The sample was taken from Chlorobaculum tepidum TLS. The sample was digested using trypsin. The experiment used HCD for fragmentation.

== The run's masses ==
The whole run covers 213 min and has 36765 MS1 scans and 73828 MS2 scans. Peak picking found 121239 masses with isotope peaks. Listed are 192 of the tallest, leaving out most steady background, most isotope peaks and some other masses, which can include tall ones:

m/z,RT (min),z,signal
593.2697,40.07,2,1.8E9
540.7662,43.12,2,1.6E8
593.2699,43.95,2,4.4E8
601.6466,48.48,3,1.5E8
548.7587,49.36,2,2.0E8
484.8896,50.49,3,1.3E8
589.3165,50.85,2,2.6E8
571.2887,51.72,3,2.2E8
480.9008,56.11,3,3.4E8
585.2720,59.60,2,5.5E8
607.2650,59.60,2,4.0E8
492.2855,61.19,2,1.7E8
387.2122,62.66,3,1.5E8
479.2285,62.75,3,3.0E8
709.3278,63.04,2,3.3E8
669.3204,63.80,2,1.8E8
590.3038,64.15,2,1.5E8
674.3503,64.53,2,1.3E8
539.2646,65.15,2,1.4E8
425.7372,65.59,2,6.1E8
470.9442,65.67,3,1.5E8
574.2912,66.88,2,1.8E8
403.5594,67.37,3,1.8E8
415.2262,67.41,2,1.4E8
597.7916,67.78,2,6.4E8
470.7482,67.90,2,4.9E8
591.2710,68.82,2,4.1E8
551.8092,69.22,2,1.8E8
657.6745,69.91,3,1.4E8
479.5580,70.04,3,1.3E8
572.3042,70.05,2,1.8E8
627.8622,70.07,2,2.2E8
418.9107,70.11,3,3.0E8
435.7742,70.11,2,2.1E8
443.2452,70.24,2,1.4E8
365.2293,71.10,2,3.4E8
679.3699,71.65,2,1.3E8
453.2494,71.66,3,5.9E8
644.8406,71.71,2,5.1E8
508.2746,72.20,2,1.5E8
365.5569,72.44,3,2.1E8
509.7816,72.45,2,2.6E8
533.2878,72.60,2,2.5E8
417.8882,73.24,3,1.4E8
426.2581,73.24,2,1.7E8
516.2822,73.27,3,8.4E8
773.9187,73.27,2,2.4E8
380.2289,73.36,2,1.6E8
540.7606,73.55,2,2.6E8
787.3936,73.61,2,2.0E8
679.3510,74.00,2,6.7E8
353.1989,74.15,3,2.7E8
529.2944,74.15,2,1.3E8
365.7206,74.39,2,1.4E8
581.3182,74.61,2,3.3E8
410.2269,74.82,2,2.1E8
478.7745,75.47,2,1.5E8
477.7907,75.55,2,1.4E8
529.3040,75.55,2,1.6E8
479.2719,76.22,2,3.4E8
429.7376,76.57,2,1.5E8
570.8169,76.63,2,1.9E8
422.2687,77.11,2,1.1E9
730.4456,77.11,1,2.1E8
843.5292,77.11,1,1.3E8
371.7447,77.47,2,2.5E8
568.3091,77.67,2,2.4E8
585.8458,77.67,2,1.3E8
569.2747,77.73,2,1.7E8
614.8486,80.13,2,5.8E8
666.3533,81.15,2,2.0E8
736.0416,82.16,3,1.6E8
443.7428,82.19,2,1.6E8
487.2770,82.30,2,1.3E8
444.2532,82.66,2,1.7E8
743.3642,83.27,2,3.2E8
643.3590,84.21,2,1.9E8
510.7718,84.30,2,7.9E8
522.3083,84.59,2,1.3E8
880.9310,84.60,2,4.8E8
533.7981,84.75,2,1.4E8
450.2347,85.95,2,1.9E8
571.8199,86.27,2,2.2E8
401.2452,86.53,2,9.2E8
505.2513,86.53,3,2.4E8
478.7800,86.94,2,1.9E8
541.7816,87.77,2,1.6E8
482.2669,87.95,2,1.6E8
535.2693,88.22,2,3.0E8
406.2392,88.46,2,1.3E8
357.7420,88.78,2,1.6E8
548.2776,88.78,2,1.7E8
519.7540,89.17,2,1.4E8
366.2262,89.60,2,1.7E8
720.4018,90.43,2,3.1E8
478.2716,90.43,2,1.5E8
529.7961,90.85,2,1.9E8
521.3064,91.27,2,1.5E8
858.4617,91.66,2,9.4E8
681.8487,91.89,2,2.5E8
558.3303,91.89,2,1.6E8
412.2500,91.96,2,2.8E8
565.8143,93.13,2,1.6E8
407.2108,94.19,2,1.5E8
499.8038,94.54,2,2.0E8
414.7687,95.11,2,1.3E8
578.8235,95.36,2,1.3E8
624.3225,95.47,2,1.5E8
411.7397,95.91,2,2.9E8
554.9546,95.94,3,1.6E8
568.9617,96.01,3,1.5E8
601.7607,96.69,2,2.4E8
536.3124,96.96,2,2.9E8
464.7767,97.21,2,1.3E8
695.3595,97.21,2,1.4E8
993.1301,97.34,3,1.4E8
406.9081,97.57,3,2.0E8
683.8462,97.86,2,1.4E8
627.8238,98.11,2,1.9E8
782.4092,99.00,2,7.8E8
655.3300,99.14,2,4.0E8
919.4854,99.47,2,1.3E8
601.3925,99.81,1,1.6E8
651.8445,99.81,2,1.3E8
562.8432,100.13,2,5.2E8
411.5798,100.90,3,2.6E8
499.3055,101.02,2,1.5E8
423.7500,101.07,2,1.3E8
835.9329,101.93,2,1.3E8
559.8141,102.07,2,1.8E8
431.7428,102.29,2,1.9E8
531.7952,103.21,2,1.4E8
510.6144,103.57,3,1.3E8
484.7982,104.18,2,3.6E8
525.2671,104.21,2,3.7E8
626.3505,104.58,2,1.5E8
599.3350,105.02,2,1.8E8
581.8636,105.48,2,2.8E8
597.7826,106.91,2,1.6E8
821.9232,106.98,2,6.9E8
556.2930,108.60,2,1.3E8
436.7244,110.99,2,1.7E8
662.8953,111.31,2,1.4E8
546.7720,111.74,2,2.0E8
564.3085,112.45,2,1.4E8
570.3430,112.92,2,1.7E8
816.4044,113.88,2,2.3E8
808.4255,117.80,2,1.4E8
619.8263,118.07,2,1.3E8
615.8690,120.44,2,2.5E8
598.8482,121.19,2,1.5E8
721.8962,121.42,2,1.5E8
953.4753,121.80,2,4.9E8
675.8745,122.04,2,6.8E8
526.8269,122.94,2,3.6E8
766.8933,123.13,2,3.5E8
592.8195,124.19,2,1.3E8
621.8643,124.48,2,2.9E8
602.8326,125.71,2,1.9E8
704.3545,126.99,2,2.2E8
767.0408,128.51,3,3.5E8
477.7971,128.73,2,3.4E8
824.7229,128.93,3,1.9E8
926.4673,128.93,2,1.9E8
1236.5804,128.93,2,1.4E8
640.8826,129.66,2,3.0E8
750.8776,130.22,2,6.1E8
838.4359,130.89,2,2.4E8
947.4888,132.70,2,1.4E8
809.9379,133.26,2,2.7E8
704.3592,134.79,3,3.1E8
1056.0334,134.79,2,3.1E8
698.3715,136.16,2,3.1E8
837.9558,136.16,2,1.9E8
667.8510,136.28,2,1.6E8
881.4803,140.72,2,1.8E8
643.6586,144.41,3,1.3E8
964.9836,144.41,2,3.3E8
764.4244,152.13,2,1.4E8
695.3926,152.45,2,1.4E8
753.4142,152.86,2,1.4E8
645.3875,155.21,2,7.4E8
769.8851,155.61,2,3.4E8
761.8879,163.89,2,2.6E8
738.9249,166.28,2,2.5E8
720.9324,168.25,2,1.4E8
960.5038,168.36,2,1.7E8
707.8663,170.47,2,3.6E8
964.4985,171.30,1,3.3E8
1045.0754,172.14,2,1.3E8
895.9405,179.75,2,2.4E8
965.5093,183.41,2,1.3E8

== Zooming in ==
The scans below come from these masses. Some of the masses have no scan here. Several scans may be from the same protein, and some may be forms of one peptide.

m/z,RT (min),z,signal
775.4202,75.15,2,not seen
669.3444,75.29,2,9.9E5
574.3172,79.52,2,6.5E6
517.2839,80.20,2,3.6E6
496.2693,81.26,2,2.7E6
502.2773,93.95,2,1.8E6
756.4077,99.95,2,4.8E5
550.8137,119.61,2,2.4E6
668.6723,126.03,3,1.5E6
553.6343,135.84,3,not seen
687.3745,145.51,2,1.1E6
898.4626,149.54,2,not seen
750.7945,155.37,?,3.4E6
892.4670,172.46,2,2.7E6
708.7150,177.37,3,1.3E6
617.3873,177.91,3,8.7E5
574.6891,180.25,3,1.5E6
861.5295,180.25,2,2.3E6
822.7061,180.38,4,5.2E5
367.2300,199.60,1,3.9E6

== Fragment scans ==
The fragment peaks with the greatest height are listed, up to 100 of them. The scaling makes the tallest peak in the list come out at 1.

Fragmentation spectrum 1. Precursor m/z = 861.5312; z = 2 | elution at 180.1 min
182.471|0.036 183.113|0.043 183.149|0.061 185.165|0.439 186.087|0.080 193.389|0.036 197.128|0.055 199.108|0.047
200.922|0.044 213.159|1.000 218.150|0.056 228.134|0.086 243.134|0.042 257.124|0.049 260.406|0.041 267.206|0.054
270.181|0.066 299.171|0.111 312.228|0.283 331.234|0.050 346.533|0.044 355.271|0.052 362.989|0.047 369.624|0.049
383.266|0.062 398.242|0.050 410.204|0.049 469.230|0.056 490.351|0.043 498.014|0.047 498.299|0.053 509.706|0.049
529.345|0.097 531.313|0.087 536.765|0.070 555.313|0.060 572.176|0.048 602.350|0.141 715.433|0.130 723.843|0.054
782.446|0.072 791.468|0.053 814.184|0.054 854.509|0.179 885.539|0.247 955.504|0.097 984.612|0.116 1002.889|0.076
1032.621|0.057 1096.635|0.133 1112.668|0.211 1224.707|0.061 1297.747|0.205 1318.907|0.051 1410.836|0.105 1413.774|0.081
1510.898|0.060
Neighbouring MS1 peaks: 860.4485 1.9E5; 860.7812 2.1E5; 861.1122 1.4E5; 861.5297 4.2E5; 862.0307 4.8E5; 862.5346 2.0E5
Peak annotations: 218.150 [y2] | 331.234 [y3] | 531.313 [y5] | 602.350 [y6] | 715.433 [y7] | 885.539 [y9] | 984.612 [y10] | 1112.668 [y12] | 1297.747 [y14] | 1410.836 [y15] | 213.159 [b2] | 312.228 [b3] | 185.165 [a2] | 186.087 [int. GQ] | 228.134 [int. GAV] | 243.134 [int. EL] | 257.124 [int. QGA] | 270.181 [int. VLG] | 299.171 [int. LGQ] | 383.266 [int. LVLG] | 398.242 [int. VLGQ]
Proposed peptide: VLVLGQGAVGILAAELAK
How sure: 99%
Source protein: 2-desacetyl-2-hydroxyethyl bacteriochlorophyllide A dehydrogenase (bchC, Q8KCJ7)

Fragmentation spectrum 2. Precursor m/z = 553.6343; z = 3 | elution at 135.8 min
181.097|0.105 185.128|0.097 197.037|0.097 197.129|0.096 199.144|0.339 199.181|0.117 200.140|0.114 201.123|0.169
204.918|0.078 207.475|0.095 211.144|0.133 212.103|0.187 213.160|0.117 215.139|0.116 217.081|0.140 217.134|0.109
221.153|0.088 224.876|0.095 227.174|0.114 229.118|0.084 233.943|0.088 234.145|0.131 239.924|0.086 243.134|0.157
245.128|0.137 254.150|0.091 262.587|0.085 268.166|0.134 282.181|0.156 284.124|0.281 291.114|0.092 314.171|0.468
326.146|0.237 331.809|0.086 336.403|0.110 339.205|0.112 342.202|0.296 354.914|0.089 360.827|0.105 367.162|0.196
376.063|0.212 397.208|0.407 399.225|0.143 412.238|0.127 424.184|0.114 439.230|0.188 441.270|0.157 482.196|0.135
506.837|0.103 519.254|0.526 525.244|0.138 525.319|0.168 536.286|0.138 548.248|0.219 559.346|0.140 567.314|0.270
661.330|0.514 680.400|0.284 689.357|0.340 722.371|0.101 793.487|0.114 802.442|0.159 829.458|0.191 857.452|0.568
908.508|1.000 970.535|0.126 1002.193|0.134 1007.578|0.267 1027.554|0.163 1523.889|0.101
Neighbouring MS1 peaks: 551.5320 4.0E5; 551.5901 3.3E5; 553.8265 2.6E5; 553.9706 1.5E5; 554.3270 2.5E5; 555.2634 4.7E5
Peak annotations: 519.254 [y6] | 689.357 [y8] | 802.442 [y9] | 548.248 [b4] | 661.330 [b5] | 857.452 [b7] | 970.535 [b8] | 1027.554 [b9] | 829.458 [a7]
Proposed peptide: ERFDIPVIGIGGSNGK
How sure: 90%
Source protein: UDP-N-acetylmuramoyl-tripeptide--D-alanyl-D-alanine ligase (murF, Q8KGD0)
Likely also present: VVDLLGIYSK, 2+, precursor 553.82. Ions: 199.144 [b2] | 234.145 [y2] | 314.171 [b3] | 397.208 [y3] | 567.314 [y5] | 680.400 [y6] | 793.487 [y7] | 908.508 [y8] | 1007.578 [y9]

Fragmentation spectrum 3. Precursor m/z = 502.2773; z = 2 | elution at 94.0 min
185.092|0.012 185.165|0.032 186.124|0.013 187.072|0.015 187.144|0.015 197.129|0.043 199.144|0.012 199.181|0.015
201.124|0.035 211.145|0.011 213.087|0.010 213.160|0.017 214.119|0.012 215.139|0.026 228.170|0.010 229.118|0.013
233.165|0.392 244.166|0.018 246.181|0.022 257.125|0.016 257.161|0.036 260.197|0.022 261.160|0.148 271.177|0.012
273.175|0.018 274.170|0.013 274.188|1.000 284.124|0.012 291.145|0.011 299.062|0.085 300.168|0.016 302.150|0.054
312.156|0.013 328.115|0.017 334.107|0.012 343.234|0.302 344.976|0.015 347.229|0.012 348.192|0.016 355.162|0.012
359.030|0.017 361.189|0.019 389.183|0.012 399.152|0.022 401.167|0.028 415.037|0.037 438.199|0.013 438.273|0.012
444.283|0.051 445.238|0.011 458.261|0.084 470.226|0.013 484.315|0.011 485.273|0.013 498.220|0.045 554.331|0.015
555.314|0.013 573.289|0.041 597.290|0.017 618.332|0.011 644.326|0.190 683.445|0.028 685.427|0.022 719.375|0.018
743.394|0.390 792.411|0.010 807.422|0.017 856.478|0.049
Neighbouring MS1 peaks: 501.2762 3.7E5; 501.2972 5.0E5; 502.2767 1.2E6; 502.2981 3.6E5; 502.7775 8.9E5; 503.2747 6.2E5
Peak annotations: 246.181 [y2] | 343.234 [y3] | 458.261 [y4] | 573.289 [y5] | 644.326 [y6] | 743.394 [y7] | 856.478 [y8] | 261.160 [b2] | 228.170 [y2-H2O] | 233.165 [a2] | 185.092 [int. DP-CO] | 185.165 [int. LV-CO] | 187.072 [int. AD] | 197.129 [int. PV] | 213.087 [int. DP] | 213.160 [int. LV] | 312.156 [int. DPV] | 328.115 [int. DDP] | 399.152 [int. ADDP] | 401.167 [int. VADD]
Proposed peptide: FLVADDPVK
How sure: 99%
Source protein: UDP-N-acetylmuramoyl-tripeptide--D-alanyl-D-alanine ligase (murF, Q8KGD0)

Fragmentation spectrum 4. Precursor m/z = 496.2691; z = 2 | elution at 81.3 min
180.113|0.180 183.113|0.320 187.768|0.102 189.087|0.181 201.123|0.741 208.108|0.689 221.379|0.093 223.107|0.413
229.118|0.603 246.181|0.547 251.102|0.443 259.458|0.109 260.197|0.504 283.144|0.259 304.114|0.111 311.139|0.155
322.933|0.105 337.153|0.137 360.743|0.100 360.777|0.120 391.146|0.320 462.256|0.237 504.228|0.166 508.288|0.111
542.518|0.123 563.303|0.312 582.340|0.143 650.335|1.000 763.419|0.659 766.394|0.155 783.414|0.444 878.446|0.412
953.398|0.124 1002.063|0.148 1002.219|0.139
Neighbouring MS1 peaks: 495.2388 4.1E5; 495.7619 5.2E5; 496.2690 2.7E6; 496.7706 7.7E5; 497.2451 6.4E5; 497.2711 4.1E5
Peak annotations: 260.197 [y2] | 462.256 [y4] | 563.303 [y5] | 650.335 [y6] | 763.419 [y7] | 878.446 [y8] | 229.118 [b2] | 201.123 [a2] | 189.087 [int. ST] | 304.114 [int. TSD] | 391.146 [int. STSD]
Proposed peptide: LDISTSDIK
How sure: 99%
Source protein: 2-desacetyl-2-hydroxyethyl bacteriochlorophyllide A dehydrogenase (bchC, Q8KCJ7)

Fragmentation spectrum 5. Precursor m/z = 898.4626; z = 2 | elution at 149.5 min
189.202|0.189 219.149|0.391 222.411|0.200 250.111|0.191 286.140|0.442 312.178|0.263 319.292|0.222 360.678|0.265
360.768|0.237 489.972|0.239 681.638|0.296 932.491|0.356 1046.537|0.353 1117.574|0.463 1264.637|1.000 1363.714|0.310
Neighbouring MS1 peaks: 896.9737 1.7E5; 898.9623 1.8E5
Peak annotations: 932.491 [y9] | 1046.537 [y10] | 1117.574 [y11] | 1264.637 [y12] | 1363.714 [y13] | 219.149 [a2] | 286.140 [int. VGE]
Proposed peptide: FVGEVFANGASWAVVSR
How sure: 90%
Source protein: UDP-N-acetylmuramoyl-tripeptide--D-alanyl-D-alanine ligase (murF, Q8KGD0)

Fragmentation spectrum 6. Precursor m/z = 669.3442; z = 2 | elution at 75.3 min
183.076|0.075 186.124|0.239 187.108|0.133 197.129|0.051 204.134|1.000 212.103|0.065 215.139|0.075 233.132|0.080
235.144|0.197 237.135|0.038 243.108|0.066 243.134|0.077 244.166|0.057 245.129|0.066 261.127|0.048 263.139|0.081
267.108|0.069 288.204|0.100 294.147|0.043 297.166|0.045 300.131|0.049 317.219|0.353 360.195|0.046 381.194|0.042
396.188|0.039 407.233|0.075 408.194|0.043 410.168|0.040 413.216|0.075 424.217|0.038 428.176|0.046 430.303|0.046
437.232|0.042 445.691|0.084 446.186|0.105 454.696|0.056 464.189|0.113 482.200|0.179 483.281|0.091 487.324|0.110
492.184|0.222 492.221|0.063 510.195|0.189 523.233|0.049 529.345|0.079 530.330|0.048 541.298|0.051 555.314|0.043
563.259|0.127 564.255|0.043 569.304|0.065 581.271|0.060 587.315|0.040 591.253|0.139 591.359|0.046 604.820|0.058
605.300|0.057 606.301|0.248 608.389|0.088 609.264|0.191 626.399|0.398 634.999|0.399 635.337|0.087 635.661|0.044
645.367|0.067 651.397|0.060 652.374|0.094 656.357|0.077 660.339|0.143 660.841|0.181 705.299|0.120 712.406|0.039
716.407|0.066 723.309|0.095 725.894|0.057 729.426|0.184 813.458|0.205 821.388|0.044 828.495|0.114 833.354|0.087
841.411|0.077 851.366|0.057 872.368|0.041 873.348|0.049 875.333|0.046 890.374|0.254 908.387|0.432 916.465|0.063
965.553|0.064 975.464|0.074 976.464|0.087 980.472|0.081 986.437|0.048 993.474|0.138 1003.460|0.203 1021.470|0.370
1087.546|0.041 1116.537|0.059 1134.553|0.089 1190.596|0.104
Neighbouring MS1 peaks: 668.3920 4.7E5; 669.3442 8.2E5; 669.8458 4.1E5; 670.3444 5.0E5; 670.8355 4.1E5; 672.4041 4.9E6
Peak annotations: 204.134 [y2] | 317.219 [y3] | 430.303 [y4] | 487.324 [y5] | 729.426 [y7] | 828.495 [y8] | 965.553 [y9] | 483.281 [y9++] | 569.304 [y11++] | 604.820 [y12++] | 510.195 [b5] | 609.264 [b6] | 723.309 [b7] | 851.366 [b8] | 908.387 [b9] | 454.696 [b9++] | 1021.470 [b10] | 1134.553 [b11] | 186.124 [y2-H2O] | 187.108 [y2-NH3] | 712.406 [y7-NH3] | 183.076 [b2-H2O] | 492.184 [b5-H2O] | 591.253 [b6-H2O] | 705.299 [b7-H2O] | 833.354 [b8-H2O] | 890.374 [b9-H2O] | 445.691 [b9-H2O++] | 446.186 [b9-NH3++] | 1003.460 [b10-H2O] | 1116.537 [b11-H2O] | 482.200 [a5] | 581.271 [a6] | 993.474 [a10] | 660.339 [parent-H2O++] | 237.135 [int. HV] | 243.108 [int. NQ] | 300.131 [int. NQG] | 413.216 [int. NQGL] | 660.841 [parent-H2O++ isotope]
Proposed peptide: EAGDHVNQGLIGK
How sure: 99%
Source protein: 2-desacetyl-2-hydroxyethyl bacteriochlorophyllide A dehydrogenase (bchC, Q8KCJ7)

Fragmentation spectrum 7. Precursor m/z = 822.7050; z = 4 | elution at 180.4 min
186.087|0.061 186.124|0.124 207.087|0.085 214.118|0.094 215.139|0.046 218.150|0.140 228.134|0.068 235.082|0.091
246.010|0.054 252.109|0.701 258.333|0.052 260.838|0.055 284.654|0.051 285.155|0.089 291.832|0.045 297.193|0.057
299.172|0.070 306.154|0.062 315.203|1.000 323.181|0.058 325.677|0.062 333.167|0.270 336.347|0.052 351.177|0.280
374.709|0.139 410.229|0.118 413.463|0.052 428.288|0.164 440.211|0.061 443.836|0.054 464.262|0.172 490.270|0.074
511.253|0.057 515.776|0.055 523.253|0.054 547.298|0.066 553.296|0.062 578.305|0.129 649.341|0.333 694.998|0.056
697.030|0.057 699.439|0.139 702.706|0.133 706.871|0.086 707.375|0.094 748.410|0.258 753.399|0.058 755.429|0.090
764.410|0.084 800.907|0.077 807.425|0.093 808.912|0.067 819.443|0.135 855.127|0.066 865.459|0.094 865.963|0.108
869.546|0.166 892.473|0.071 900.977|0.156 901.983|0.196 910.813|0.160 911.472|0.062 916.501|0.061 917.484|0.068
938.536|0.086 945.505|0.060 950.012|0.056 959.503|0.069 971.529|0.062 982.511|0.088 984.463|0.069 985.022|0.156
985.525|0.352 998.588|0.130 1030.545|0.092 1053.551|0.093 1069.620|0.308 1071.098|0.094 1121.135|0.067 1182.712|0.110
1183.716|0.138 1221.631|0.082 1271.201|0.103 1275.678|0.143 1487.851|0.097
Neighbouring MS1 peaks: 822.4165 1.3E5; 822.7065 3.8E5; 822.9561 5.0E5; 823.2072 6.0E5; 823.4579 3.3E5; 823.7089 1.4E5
Peak annotations: 218.150 [y2] | 315.203 [y3] | 428.288 [y4] | 699.439 [y7] | 869.546 [y9] | 998.588 [y10] | 1069.620 [y11] | 1182.712 [y12] | 1487.851 [y15] | 938.536 [y19++] | 1071.098 [y22++] | 252.109 [b2] | 351.177 [b3] | 464.262 [b4] | 578.305 [b5] | 649.341 [b6] | 748.410 [b7] | 374.709 [b7++] | 819.443 [b8] | 410.229 [b8++] | 1275.678 [b14] | 706.871 [b15++] | 808.912 [b17++] | 865.459 [b18++] | 900.977 [b19++] | 985.022 [b21++] | 1053.551 [b22++] | 702.706 [b22+++] | 297.193 [y3-H2O] | 235.082 [b2-NH3] | 333.167 [b3-H2O] | 959.503 [b10-H2O] | 1030.545 [b11-H2O] | 515.776 [b11-H2O++] | 892.473 [b19-NH3++] | 323.181 [a3] | 186.087 [int. NA] | 186.124 [int. NV-CO] | 214.118 [int. NV] | 215.139 [int. TL] | 228.134 [int. IN] | 285.155 [int. NAV] | 299.172 [int. INA] | 306.154 [int. PAH] | 707.375 [b15++ isotope] | 865.963 [b18++ isotope] | 985.525 [b21++ isotope] | 1183.716 [y12 isotope]
Proposed peptide: HNVINAVAASAVGAHFGLAPAHIAEGLGTLLPAK
How sure: 99%
Source protein: UDP-N-acetylmuramoyl-tripeptide--D-alanyl-D-alanine ligase (murF, Q8KGD0)

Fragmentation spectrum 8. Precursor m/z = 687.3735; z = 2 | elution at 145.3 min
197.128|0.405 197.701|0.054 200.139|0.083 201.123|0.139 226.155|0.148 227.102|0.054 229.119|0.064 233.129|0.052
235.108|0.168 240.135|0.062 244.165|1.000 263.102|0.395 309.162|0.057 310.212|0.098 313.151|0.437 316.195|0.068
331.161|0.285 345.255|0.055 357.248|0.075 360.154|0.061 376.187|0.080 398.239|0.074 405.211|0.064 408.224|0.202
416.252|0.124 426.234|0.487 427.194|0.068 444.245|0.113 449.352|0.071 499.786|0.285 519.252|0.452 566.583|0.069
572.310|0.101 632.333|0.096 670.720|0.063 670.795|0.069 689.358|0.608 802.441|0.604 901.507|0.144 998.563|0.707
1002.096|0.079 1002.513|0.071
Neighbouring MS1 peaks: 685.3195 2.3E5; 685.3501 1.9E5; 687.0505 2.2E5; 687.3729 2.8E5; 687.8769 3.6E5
Relative to scan 2, the neutral mass is about 285.15 Da lighter. The peaks in common include that scan's y6, y8 and y9. Moved by the same mass: that scan's b4 to 263.102 (b2 here), b5 to 376.187 (b3 here), b7 to 572.310 (b5 here).
Peak annotations: 405.211 [y4] | 519.252 [y6] | 632.333 [y7] | 689.358 [y8] | 802.441 [y9] | 901.507 [y10] | 998.563 [y11] | 499.786 [y11++] | 263.102 [b2] | 376.187 [b3] | 572.310 [b5] | 235.108 [a2] | 197.128 [int. PV] | 201.123 [int. DI-CO] | 229.119 [int. DI] | 310.212 [int. IPV]
Proposed peptide: FDIPVIGIGGSNGK
How sure: 99%
Source protein: UDP-N-acetylmuramoyl-tripeptide--D-alanyl-D-alanine ligase (murF, Q8KGD0)

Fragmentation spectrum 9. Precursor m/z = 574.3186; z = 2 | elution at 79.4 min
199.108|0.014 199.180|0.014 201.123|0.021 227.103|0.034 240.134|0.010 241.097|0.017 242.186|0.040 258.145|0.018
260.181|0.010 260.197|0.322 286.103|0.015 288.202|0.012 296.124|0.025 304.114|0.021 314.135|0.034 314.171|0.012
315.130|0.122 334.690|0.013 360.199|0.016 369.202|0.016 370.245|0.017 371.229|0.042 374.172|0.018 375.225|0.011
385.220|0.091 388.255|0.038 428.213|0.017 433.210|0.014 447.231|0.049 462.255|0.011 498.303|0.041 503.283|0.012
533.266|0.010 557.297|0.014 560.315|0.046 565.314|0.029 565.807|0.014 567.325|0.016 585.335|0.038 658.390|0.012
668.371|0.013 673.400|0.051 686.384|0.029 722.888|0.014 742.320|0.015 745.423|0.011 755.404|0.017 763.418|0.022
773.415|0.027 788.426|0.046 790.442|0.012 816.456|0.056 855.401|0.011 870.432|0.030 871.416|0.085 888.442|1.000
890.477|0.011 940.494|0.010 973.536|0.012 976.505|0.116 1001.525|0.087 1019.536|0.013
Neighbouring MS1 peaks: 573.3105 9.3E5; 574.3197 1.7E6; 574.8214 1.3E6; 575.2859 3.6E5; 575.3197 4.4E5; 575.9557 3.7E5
Compared with scan 4, this peptide measures about 156.10 Da heavier. The peaks in common include scan 4's y2, y4 and y7. Shifted by that mass: that scan's b2 to 385.220 (b3 here).
Peak annotations: 260.197 [y2] | 375.225 [y3] | 462.255 [y4] | 763.418 [y7] | 385.220 [b3] | 498.303 [b4] | 585.335 [b5] | 686.384 [b6] | 773.415 [b7] | 888.442 [b8] | 1001.525 [b9] | 242.186 [y2-H2O] | 567.325 [b5-H2O] | 668.371 [b6-H2O] | 334.690 [b6-H2O++] | 755.404 [b7-H2O] | 870.432 [b8-H2O] | 871.416 [b8-NH3] | 658.390 [a6] | 745.423 [a7] | 973.536 [a9] | 565.314 [parent-H2O++] | 565.807 [parent-NH3++] | 201.123 [int. IS] | 286.103 [int. TSD-H2O] | 304.114 [int. TSD]
Proposed peptide: RLDISTSDIK
How sure: 99%
Source protein: 2-desacetyl-2-hydroxyethyl bacteriochlorophyllide A dehydrogenase (bchC, Q8KCJ7)
Likely also present: AVSTDLLSGQR, 2+, precursor 573.81. Ions: 258.145 [b3] | 360.199 [y3] | 447.231 [y4] | 560.315 [y5] | 673.400 [y6] | 788.426 [y7] | 976.505 [y9]

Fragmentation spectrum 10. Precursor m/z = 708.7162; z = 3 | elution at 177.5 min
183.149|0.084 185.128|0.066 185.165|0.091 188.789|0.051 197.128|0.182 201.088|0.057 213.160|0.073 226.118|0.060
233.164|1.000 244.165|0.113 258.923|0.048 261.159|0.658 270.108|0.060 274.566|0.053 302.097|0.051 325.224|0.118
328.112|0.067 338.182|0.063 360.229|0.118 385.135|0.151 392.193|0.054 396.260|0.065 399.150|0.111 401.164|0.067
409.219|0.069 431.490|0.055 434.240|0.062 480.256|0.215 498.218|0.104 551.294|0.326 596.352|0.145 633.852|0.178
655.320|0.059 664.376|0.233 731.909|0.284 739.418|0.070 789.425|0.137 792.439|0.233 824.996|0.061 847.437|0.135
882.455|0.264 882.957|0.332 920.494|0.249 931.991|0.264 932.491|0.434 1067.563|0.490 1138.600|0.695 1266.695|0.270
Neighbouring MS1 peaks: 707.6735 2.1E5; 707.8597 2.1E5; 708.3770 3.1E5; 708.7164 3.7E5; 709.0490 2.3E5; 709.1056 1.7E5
Peak annotations: 338.182 [y2] | 409.219 [y3] | 480.256 [y4] | 551.294 [y5] | 664.376 [y6] | 792.439 [y7] | 920.494 [y8] | 1067.563 [y9] | 1138.600 [y10] | 1266.695 [y11] | 633.852 [y11++] | 731.909 [y13++] | 789.425 [y14++] | 882.455 [y16++] | 931.991 [y17++] | 261.159 [b2] | 360.229 [b3] | 392.193 [y3-NH3] | 233.164 [a2] | 185.128 [int. LA] | 185.165 [int. LV-CO] | 197.128 [int. PV] | 213.160 [int. LV] | 302.097 [int. ADD] | 325.224 [int. PVK] | 328.112 [int. DDP] | 396.260 [int. PVKA] | 399.150 [int. ADDP] | 401.164 [int. VADD] | 882.957 [y16++ isotope] | 932.491 [y17++ isotope]
Proposed peptide: FLVADDPVKAFQQLAAAYR picked at isotope +1
How sure: 99%
Source protein: UDP-N-acetylmuramoyl-tripeptide--D-alanyl-D-alanine ligase (murF, Q8KGD0)

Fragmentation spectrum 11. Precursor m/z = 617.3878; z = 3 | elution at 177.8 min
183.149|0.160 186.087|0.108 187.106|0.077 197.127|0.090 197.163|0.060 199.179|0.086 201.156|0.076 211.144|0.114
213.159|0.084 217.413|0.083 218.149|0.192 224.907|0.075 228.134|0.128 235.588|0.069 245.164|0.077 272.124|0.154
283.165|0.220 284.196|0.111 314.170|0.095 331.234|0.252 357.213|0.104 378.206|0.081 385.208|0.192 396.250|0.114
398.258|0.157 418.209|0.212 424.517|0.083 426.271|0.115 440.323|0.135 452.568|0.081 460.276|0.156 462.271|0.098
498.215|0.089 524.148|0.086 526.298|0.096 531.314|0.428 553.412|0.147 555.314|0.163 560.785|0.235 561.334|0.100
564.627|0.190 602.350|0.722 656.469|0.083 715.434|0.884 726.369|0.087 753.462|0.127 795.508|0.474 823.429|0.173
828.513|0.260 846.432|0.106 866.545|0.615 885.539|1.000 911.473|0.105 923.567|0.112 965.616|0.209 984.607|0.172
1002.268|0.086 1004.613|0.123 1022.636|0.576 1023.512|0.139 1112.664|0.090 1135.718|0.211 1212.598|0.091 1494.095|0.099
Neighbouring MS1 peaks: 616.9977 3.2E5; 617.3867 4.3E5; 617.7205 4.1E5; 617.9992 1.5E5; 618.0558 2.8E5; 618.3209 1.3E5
Compared with scan 1, the neutral mass is about 128.09 Da heavier. Recurring here: that scan's y2, y3, y5, y6, y7, y9, y10 and y12. Moved by the same mass: that scan's b3 to 440.323 (b4 here).
Peak annotations: 218.149 [y2] | 331.234 [y3] | 460.276 [y4] | 531.314 [y5] | 602.350 [y6] | 715.434 [y7] | 828.513 [y8] | 885.539 [y9] | 984.607 [y10] | 1112.664 [y12] | 440.323 [b4] | 553.412 [b5] | 795.508 [b8] | 398.258 [b8++] | 866.545 [b9] | 965.616 [b10] | 1022.636 [b11] | 1135.718 [b12] | 211.144 [b2-NH3] | 186.087 [int. GQ] | 213.159 [int. VL] | 228.134 [int. GAV] | 272.124 [int. AAE] | 284.196 [int. GIL] | 314.170 [int. AEL] | 385.208 [int. LAAE]
Proposed peptide: KVLVLGQGAVGILAAELAK
How sure: 99%
Source protein: 2-desacetyl-2-hydroxyethyl bacteriochlorophyllide A dehydrogenase (bchC, Q8KCJ7)

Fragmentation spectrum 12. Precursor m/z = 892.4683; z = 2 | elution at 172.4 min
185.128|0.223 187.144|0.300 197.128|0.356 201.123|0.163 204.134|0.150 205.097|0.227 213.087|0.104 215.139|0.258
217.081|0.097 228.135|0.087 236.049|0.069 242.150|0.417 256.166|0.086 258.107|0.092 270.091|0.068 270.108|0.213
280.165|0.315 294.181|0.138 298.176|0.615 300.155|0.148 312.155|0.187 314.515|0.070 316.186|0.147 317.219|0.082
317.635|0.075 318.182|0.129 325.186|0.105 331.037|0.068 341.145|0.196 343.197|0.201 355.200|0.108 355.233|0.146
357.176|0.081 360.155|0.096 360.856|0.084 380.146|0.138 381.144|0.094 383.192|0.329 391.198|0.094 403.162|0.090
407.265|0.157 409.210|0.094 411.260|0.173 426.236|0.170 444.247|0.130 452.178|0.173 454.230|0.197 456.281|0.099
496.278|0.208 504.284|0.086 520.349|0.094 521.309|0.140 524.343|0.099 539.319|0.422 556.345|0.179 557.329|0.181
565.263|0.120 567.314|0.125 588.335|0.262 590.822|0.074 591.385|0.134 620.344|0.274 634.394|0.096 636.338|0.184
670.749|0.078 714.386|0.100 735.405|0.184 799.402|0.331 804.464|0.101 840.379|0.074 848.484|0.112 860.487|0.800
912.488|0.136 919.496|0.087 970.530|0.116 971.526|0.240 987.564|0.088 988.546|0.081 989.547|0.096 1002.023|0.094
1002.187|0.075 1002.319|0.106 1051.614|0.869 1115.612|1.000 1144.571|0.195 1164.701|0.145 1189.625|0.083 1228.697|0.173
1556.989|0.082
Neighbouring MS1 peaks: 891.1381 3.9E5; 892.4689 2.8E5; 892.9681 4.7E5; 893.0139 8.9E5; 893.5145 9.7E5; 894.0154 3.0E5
Peak annotations: 294.181 [y2] | 407.265 [y3] | 520.349 [y4] | 591.385 [y5] | 860.487 [y8] | 988.546 [y9] | 205.097 [b2] | 318.182 [b3] | 970.530 [y9-H2O] | 971.526 [y9-NH3] | 989.547 [y9 isotope]
Proposed peptide: GFLSEYVQPGDALLFK
How sure: 90%
Source protein: UDP-N-acetylmuramoyl-tripeptide--D-alanyl-D-alanine ligase (murF, Q8KGD0)
Likely also present: LTTIQIPVDAIGM[Oxidation]VIGK, 2+, precursor 893.01. Ions: 204.134 [y2] | 215.139 [b2] | 316.186 [b3] | 317.219 [y3] | 557.329 [b5] | 620.344 [y6] | 804.464 [y8] | 919.496 [y9] | 1115.612 [y11] | 1228.697 [y12]

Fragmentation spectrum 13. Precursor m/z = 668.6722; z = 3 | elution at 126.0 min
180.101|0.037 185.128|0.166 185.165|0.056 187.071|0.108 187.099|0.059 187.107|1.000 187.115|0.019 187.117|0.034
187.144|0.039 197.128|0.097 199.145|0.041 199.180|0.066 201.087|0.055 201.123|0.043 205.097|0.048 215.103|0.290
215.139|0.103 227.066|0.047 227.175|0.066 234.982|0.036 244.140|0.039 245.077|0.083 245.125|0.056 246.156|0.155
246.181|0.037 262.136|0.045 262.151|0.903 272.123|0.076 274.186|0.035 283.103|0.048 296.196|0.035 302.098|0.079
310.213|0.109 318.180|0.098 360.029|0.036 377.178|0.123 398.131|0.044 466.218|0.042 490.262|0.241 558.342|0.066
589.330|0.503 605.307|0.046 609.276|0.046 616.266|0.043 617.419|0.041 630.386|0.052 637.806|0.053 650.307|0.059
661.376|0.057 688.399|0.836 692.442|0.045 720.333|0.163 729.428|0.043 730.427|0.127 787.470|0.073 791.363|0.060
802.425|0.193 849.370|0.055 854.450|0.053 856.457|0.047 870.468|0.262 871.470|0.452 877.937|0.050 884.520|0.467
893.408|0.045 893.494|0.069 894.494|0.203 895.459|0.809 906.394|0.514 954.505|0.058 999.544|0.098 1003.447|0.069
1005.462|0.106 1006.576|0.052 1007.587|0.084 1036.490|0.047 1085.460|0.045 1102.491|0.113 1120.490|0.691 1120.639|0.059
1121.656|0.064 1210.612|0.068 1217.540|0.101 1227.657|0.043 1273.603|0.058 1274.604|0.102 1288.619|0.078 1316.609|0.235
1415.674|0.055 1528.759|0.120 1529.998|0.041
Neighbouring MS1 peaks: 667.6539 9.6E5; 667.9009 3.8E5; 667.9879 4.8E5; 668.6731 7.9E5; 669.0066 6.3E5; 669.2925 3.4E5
Peak annotations: 262.151 [y2] | 377.178 [y3] | 490.262 [y4] | 589.330 [y5] | 688.399 [y6] | 787.470 [y7] | 884.520 [y8] | 999.544 [y9] | 1227.657 [y11] | 802.425 [y14++] | 895.459 [y16++] | 215.103 [b2] | 272.123 [b3] | 1005.462 [b9] | 1120.490 [b10] | 1217.540 [b11] | 609.276 [b11++] | 1316.609 [b12] | 1415.674 [b13] | 244.140 [y2-H2O] | 245.125 [y2-NH3] | 187.107 [a2] | 1288.619 [a12] | 187.071 [int. GE] | 197.128 [int. PV] | 199.145 [int. VV] | 296.196 [int. PVV]
Proposed peptide: DVGEGYRLDDPVVVIDSR
How sure: 99%
Source protein: UDP-N-acetylmuramoyl-tripeptide--D-alanyl-D-alanine ligase (murF, Q8KGD0)

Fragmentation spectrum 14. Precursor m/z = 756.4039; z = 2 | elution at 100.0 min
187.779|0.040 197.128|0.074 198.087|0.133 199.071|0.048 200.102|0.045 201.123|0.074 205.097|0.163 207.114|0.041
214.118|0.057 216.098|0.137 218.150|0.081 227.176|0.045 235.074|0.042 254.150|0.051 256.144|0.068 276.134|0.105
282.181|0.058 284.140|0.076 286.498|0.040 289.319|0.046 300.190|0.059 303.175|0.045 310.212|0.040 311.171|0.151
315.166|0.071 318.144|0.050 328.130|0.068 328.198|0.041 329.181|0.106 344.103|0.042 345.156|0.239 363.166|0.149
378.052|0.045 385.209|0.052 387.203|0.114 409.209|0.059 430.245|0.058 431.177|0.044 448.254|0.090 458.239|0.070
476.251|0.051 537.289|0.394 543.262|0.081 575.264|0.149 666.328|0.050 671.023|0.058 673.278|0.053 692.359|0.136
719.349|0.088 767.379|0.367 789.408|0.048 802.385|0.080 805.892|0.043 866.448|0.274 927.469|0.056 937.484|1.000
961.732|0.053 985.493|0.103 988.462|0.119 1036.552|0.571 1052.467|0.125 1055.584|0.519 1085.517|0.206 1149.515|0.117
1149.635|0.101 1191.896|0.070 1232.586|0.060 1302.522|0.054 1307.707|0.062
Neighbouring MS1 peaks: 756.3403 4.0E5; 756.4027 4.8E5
Peak annotations: 303.175 [y2] | 537.289 [y4] | 666.328 [y5] | 767.379 [y6] | 866.448 [y7] | 937.484 [y8] | 1036.552 [y9] | 1149.635 [y10] | 1307.707 [y12] | 205.097 [b2] | 276.134 [b3] | 363.166 [b4] | 476.251 [b5] | 345.156 [b4-H2O] | 458.239 [b5-H2O] | 448.254 [a5] | 198.087 [int. GAS-H2O] | 201.123 [int. SL] | 216.098 [int. GAS] | 282.181 [int. SLV-H2O] | 300.190 [int. SLV] | 329.181 [int. GASL]
Proposed peptide: FGASLVAVTEPHQR
How sure: 99%
Source protein: 2-desacetyl-2-hydroxyethyl bacteriochlorophyllide A dehydrogenase (bchC, Q8KCJ7)

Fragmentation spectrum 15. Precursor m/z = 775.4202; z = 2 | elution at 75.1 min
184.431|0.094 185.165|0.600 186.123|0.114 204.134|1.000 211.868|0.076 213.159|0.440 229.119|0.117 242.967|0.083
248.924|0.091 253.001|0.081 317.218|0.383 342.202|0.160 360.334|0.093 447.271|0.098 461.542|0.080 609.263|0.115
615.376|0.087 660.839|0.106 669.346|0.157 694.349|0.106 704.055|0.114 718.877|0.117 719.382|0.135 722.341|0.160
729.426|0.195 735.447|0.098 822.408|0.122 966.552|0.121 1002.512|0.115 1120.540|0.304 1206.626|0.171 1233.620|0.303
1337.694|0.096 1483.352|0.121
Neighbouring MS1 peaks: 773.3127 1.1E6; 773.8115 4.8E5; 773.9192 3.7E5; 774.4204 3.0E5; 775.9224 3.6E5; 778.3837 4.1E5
Against scan 6, this peptide measures about 212.15 Da heavier. Shared peaks include scan 6's y2, y3 and y7. Shifted by that mass: that scan's b5 to 722.341 (b7 here), b9 to 1120.540 (b11 here), b10 to 1233.620 (b12 here).
Peak annotations: 204.134 [y2] | 317.218 [y3] | 615.376 [y6] | 729.426 [y7] | 669.346 [y13++] | 718.877 [y14++] | 213.159 [b2] | 342.202 [b3] | 722.341 [b7] | 1120.540 [b11] | 1233.620 [b12] | 186.123 [y2-H2O] | 185.165 [a2] | 694.349 [a7] | 229.119 [int. VE] | 719.382 [y14++ isotope]
Proposed peptide: IVEAGDHVNQGLIGK
How sure: 99%
Source protein: 2-desacetyl-2-hydroxyethyl bacteriochlorophyllide A dehydrogenase (bchC, Q8KCJ7)

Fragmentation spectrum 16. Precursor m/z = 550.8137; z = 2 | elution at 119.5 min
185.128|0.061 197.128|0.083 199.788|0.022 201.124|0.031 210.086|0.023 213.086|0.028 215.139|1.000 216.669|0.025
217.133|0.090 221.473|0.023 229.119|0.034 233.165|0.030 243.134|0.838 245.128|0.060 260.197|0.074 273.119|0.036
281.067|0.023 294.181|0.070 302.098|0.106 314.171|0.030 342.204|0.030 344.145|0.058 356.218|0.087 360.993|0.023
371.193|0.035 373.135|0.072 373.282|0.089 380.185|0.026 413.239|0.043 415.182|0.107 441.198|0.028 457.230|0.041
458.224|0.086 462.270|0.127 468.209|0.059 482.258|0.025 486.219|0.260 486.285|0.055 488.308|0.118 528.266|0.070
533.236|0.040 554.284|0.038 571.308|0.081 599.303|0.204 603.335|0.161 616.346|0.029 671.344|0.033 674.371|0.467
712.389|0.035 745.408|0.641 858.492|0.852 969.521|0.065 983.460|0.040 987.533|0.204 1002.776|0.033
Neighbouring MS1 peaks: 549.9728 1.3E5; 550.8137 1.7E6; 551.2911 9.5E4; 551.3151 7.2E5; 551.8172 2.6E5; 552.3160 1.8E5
Peak annotations: 260.197 [y2] | 373.282 [y3] | 488.308 [y4] | 603.335 [y5] | 674.371 [y6] | 745.408 [y7] | 858.492 [y8] | 987.533 [y9] | 243.134 [b2] | 356.218 [b3] | 969.521 [y9-H2O] | 215.139 [a2] | 185.128 [int. LA] | 201.124 [int. DL-CO] | 229.119 [int. DL] | 302.098 [int. ADD] | 314.171 [int. ELA] | 342.204 [int. DLI] | 344.145 [int. DDL] | 371.193 [int. LAAD] | 373.135 [int. AADD] | 415.182 [int. ADDL] | 457.230 [int. DDLI]
Proposed peptide: LELAADDLIK
How sure: 99%
Source protein: UDP-N-acetylmuramoyl-tripeptide--D-alanyl-D-alanine ligase (murF, Q8KGD0)

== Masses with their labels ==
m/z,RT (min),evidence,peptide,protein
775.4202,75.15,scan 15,IVEAGDHVNQGLIGK,bchC
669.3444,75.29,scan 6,EAGDHVNQGLIGK,bchC
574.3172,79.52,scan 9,RLDISTSDIK,bchC
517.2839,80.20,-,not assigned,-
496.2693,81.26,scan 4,LDISTSDIK,bchC
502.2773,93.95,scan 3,FLVADDPVK,murF
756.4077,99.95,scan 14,FGASLVAVTEPHQR,bchC
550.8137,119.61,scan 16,LELAADDLIK,murF
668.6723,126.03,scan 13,DVGEGYRLDDPVVVIDSR,murF
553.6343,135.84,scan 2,ERFDIPVIGIGGSNGK,murF
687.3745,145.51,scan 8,FDIPVIGIGGSNGK,murF
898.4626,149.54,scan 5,FVGEVFANGASWAVVSR,murF
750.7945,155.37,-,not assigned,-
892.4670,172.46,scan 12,GFLSEYVQPGDALLFK,murF
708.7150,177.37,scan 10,FLVADDPVKAFQQLAAAYR picked at isotope +1,murF
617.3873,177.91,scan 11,KVLVLGQGAVGILAAELAK,bchC
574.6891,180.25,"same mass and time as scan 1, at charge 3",VLVLGQGAVGILAAELAK,bchC
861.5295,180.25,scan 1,VLVLGQGAVGILAAELAK,bchC
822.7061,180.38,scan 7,HNVINAVAASAVGAHFGLAPAHIAEGLGTLLPAK,murF
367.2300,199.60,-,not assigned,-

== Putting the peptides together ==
- Scans 1, 4, 6, 9, 11, 14 and 15: 7 peptides of 2-desacetyl-2-hydroxyethyl bacteriochlorophyllide A dehydrogenase (bchC, Q8KCJ7). These scans cover residues 73-87, 152-170 and 172-195 of its 337 residues.
- Scans 2, 3, 5, 7, 8, 10, 12, 13 and 16: 9 peptides of UDP-N-acetylmuramoyl-tripeptide--D-alanyl-D-alanine ligase (murF, Q8KGD0). These scans cover residues 22-39, 60-76, 93-127, 299-332, 438-453 and 460-469 of its 476 residues.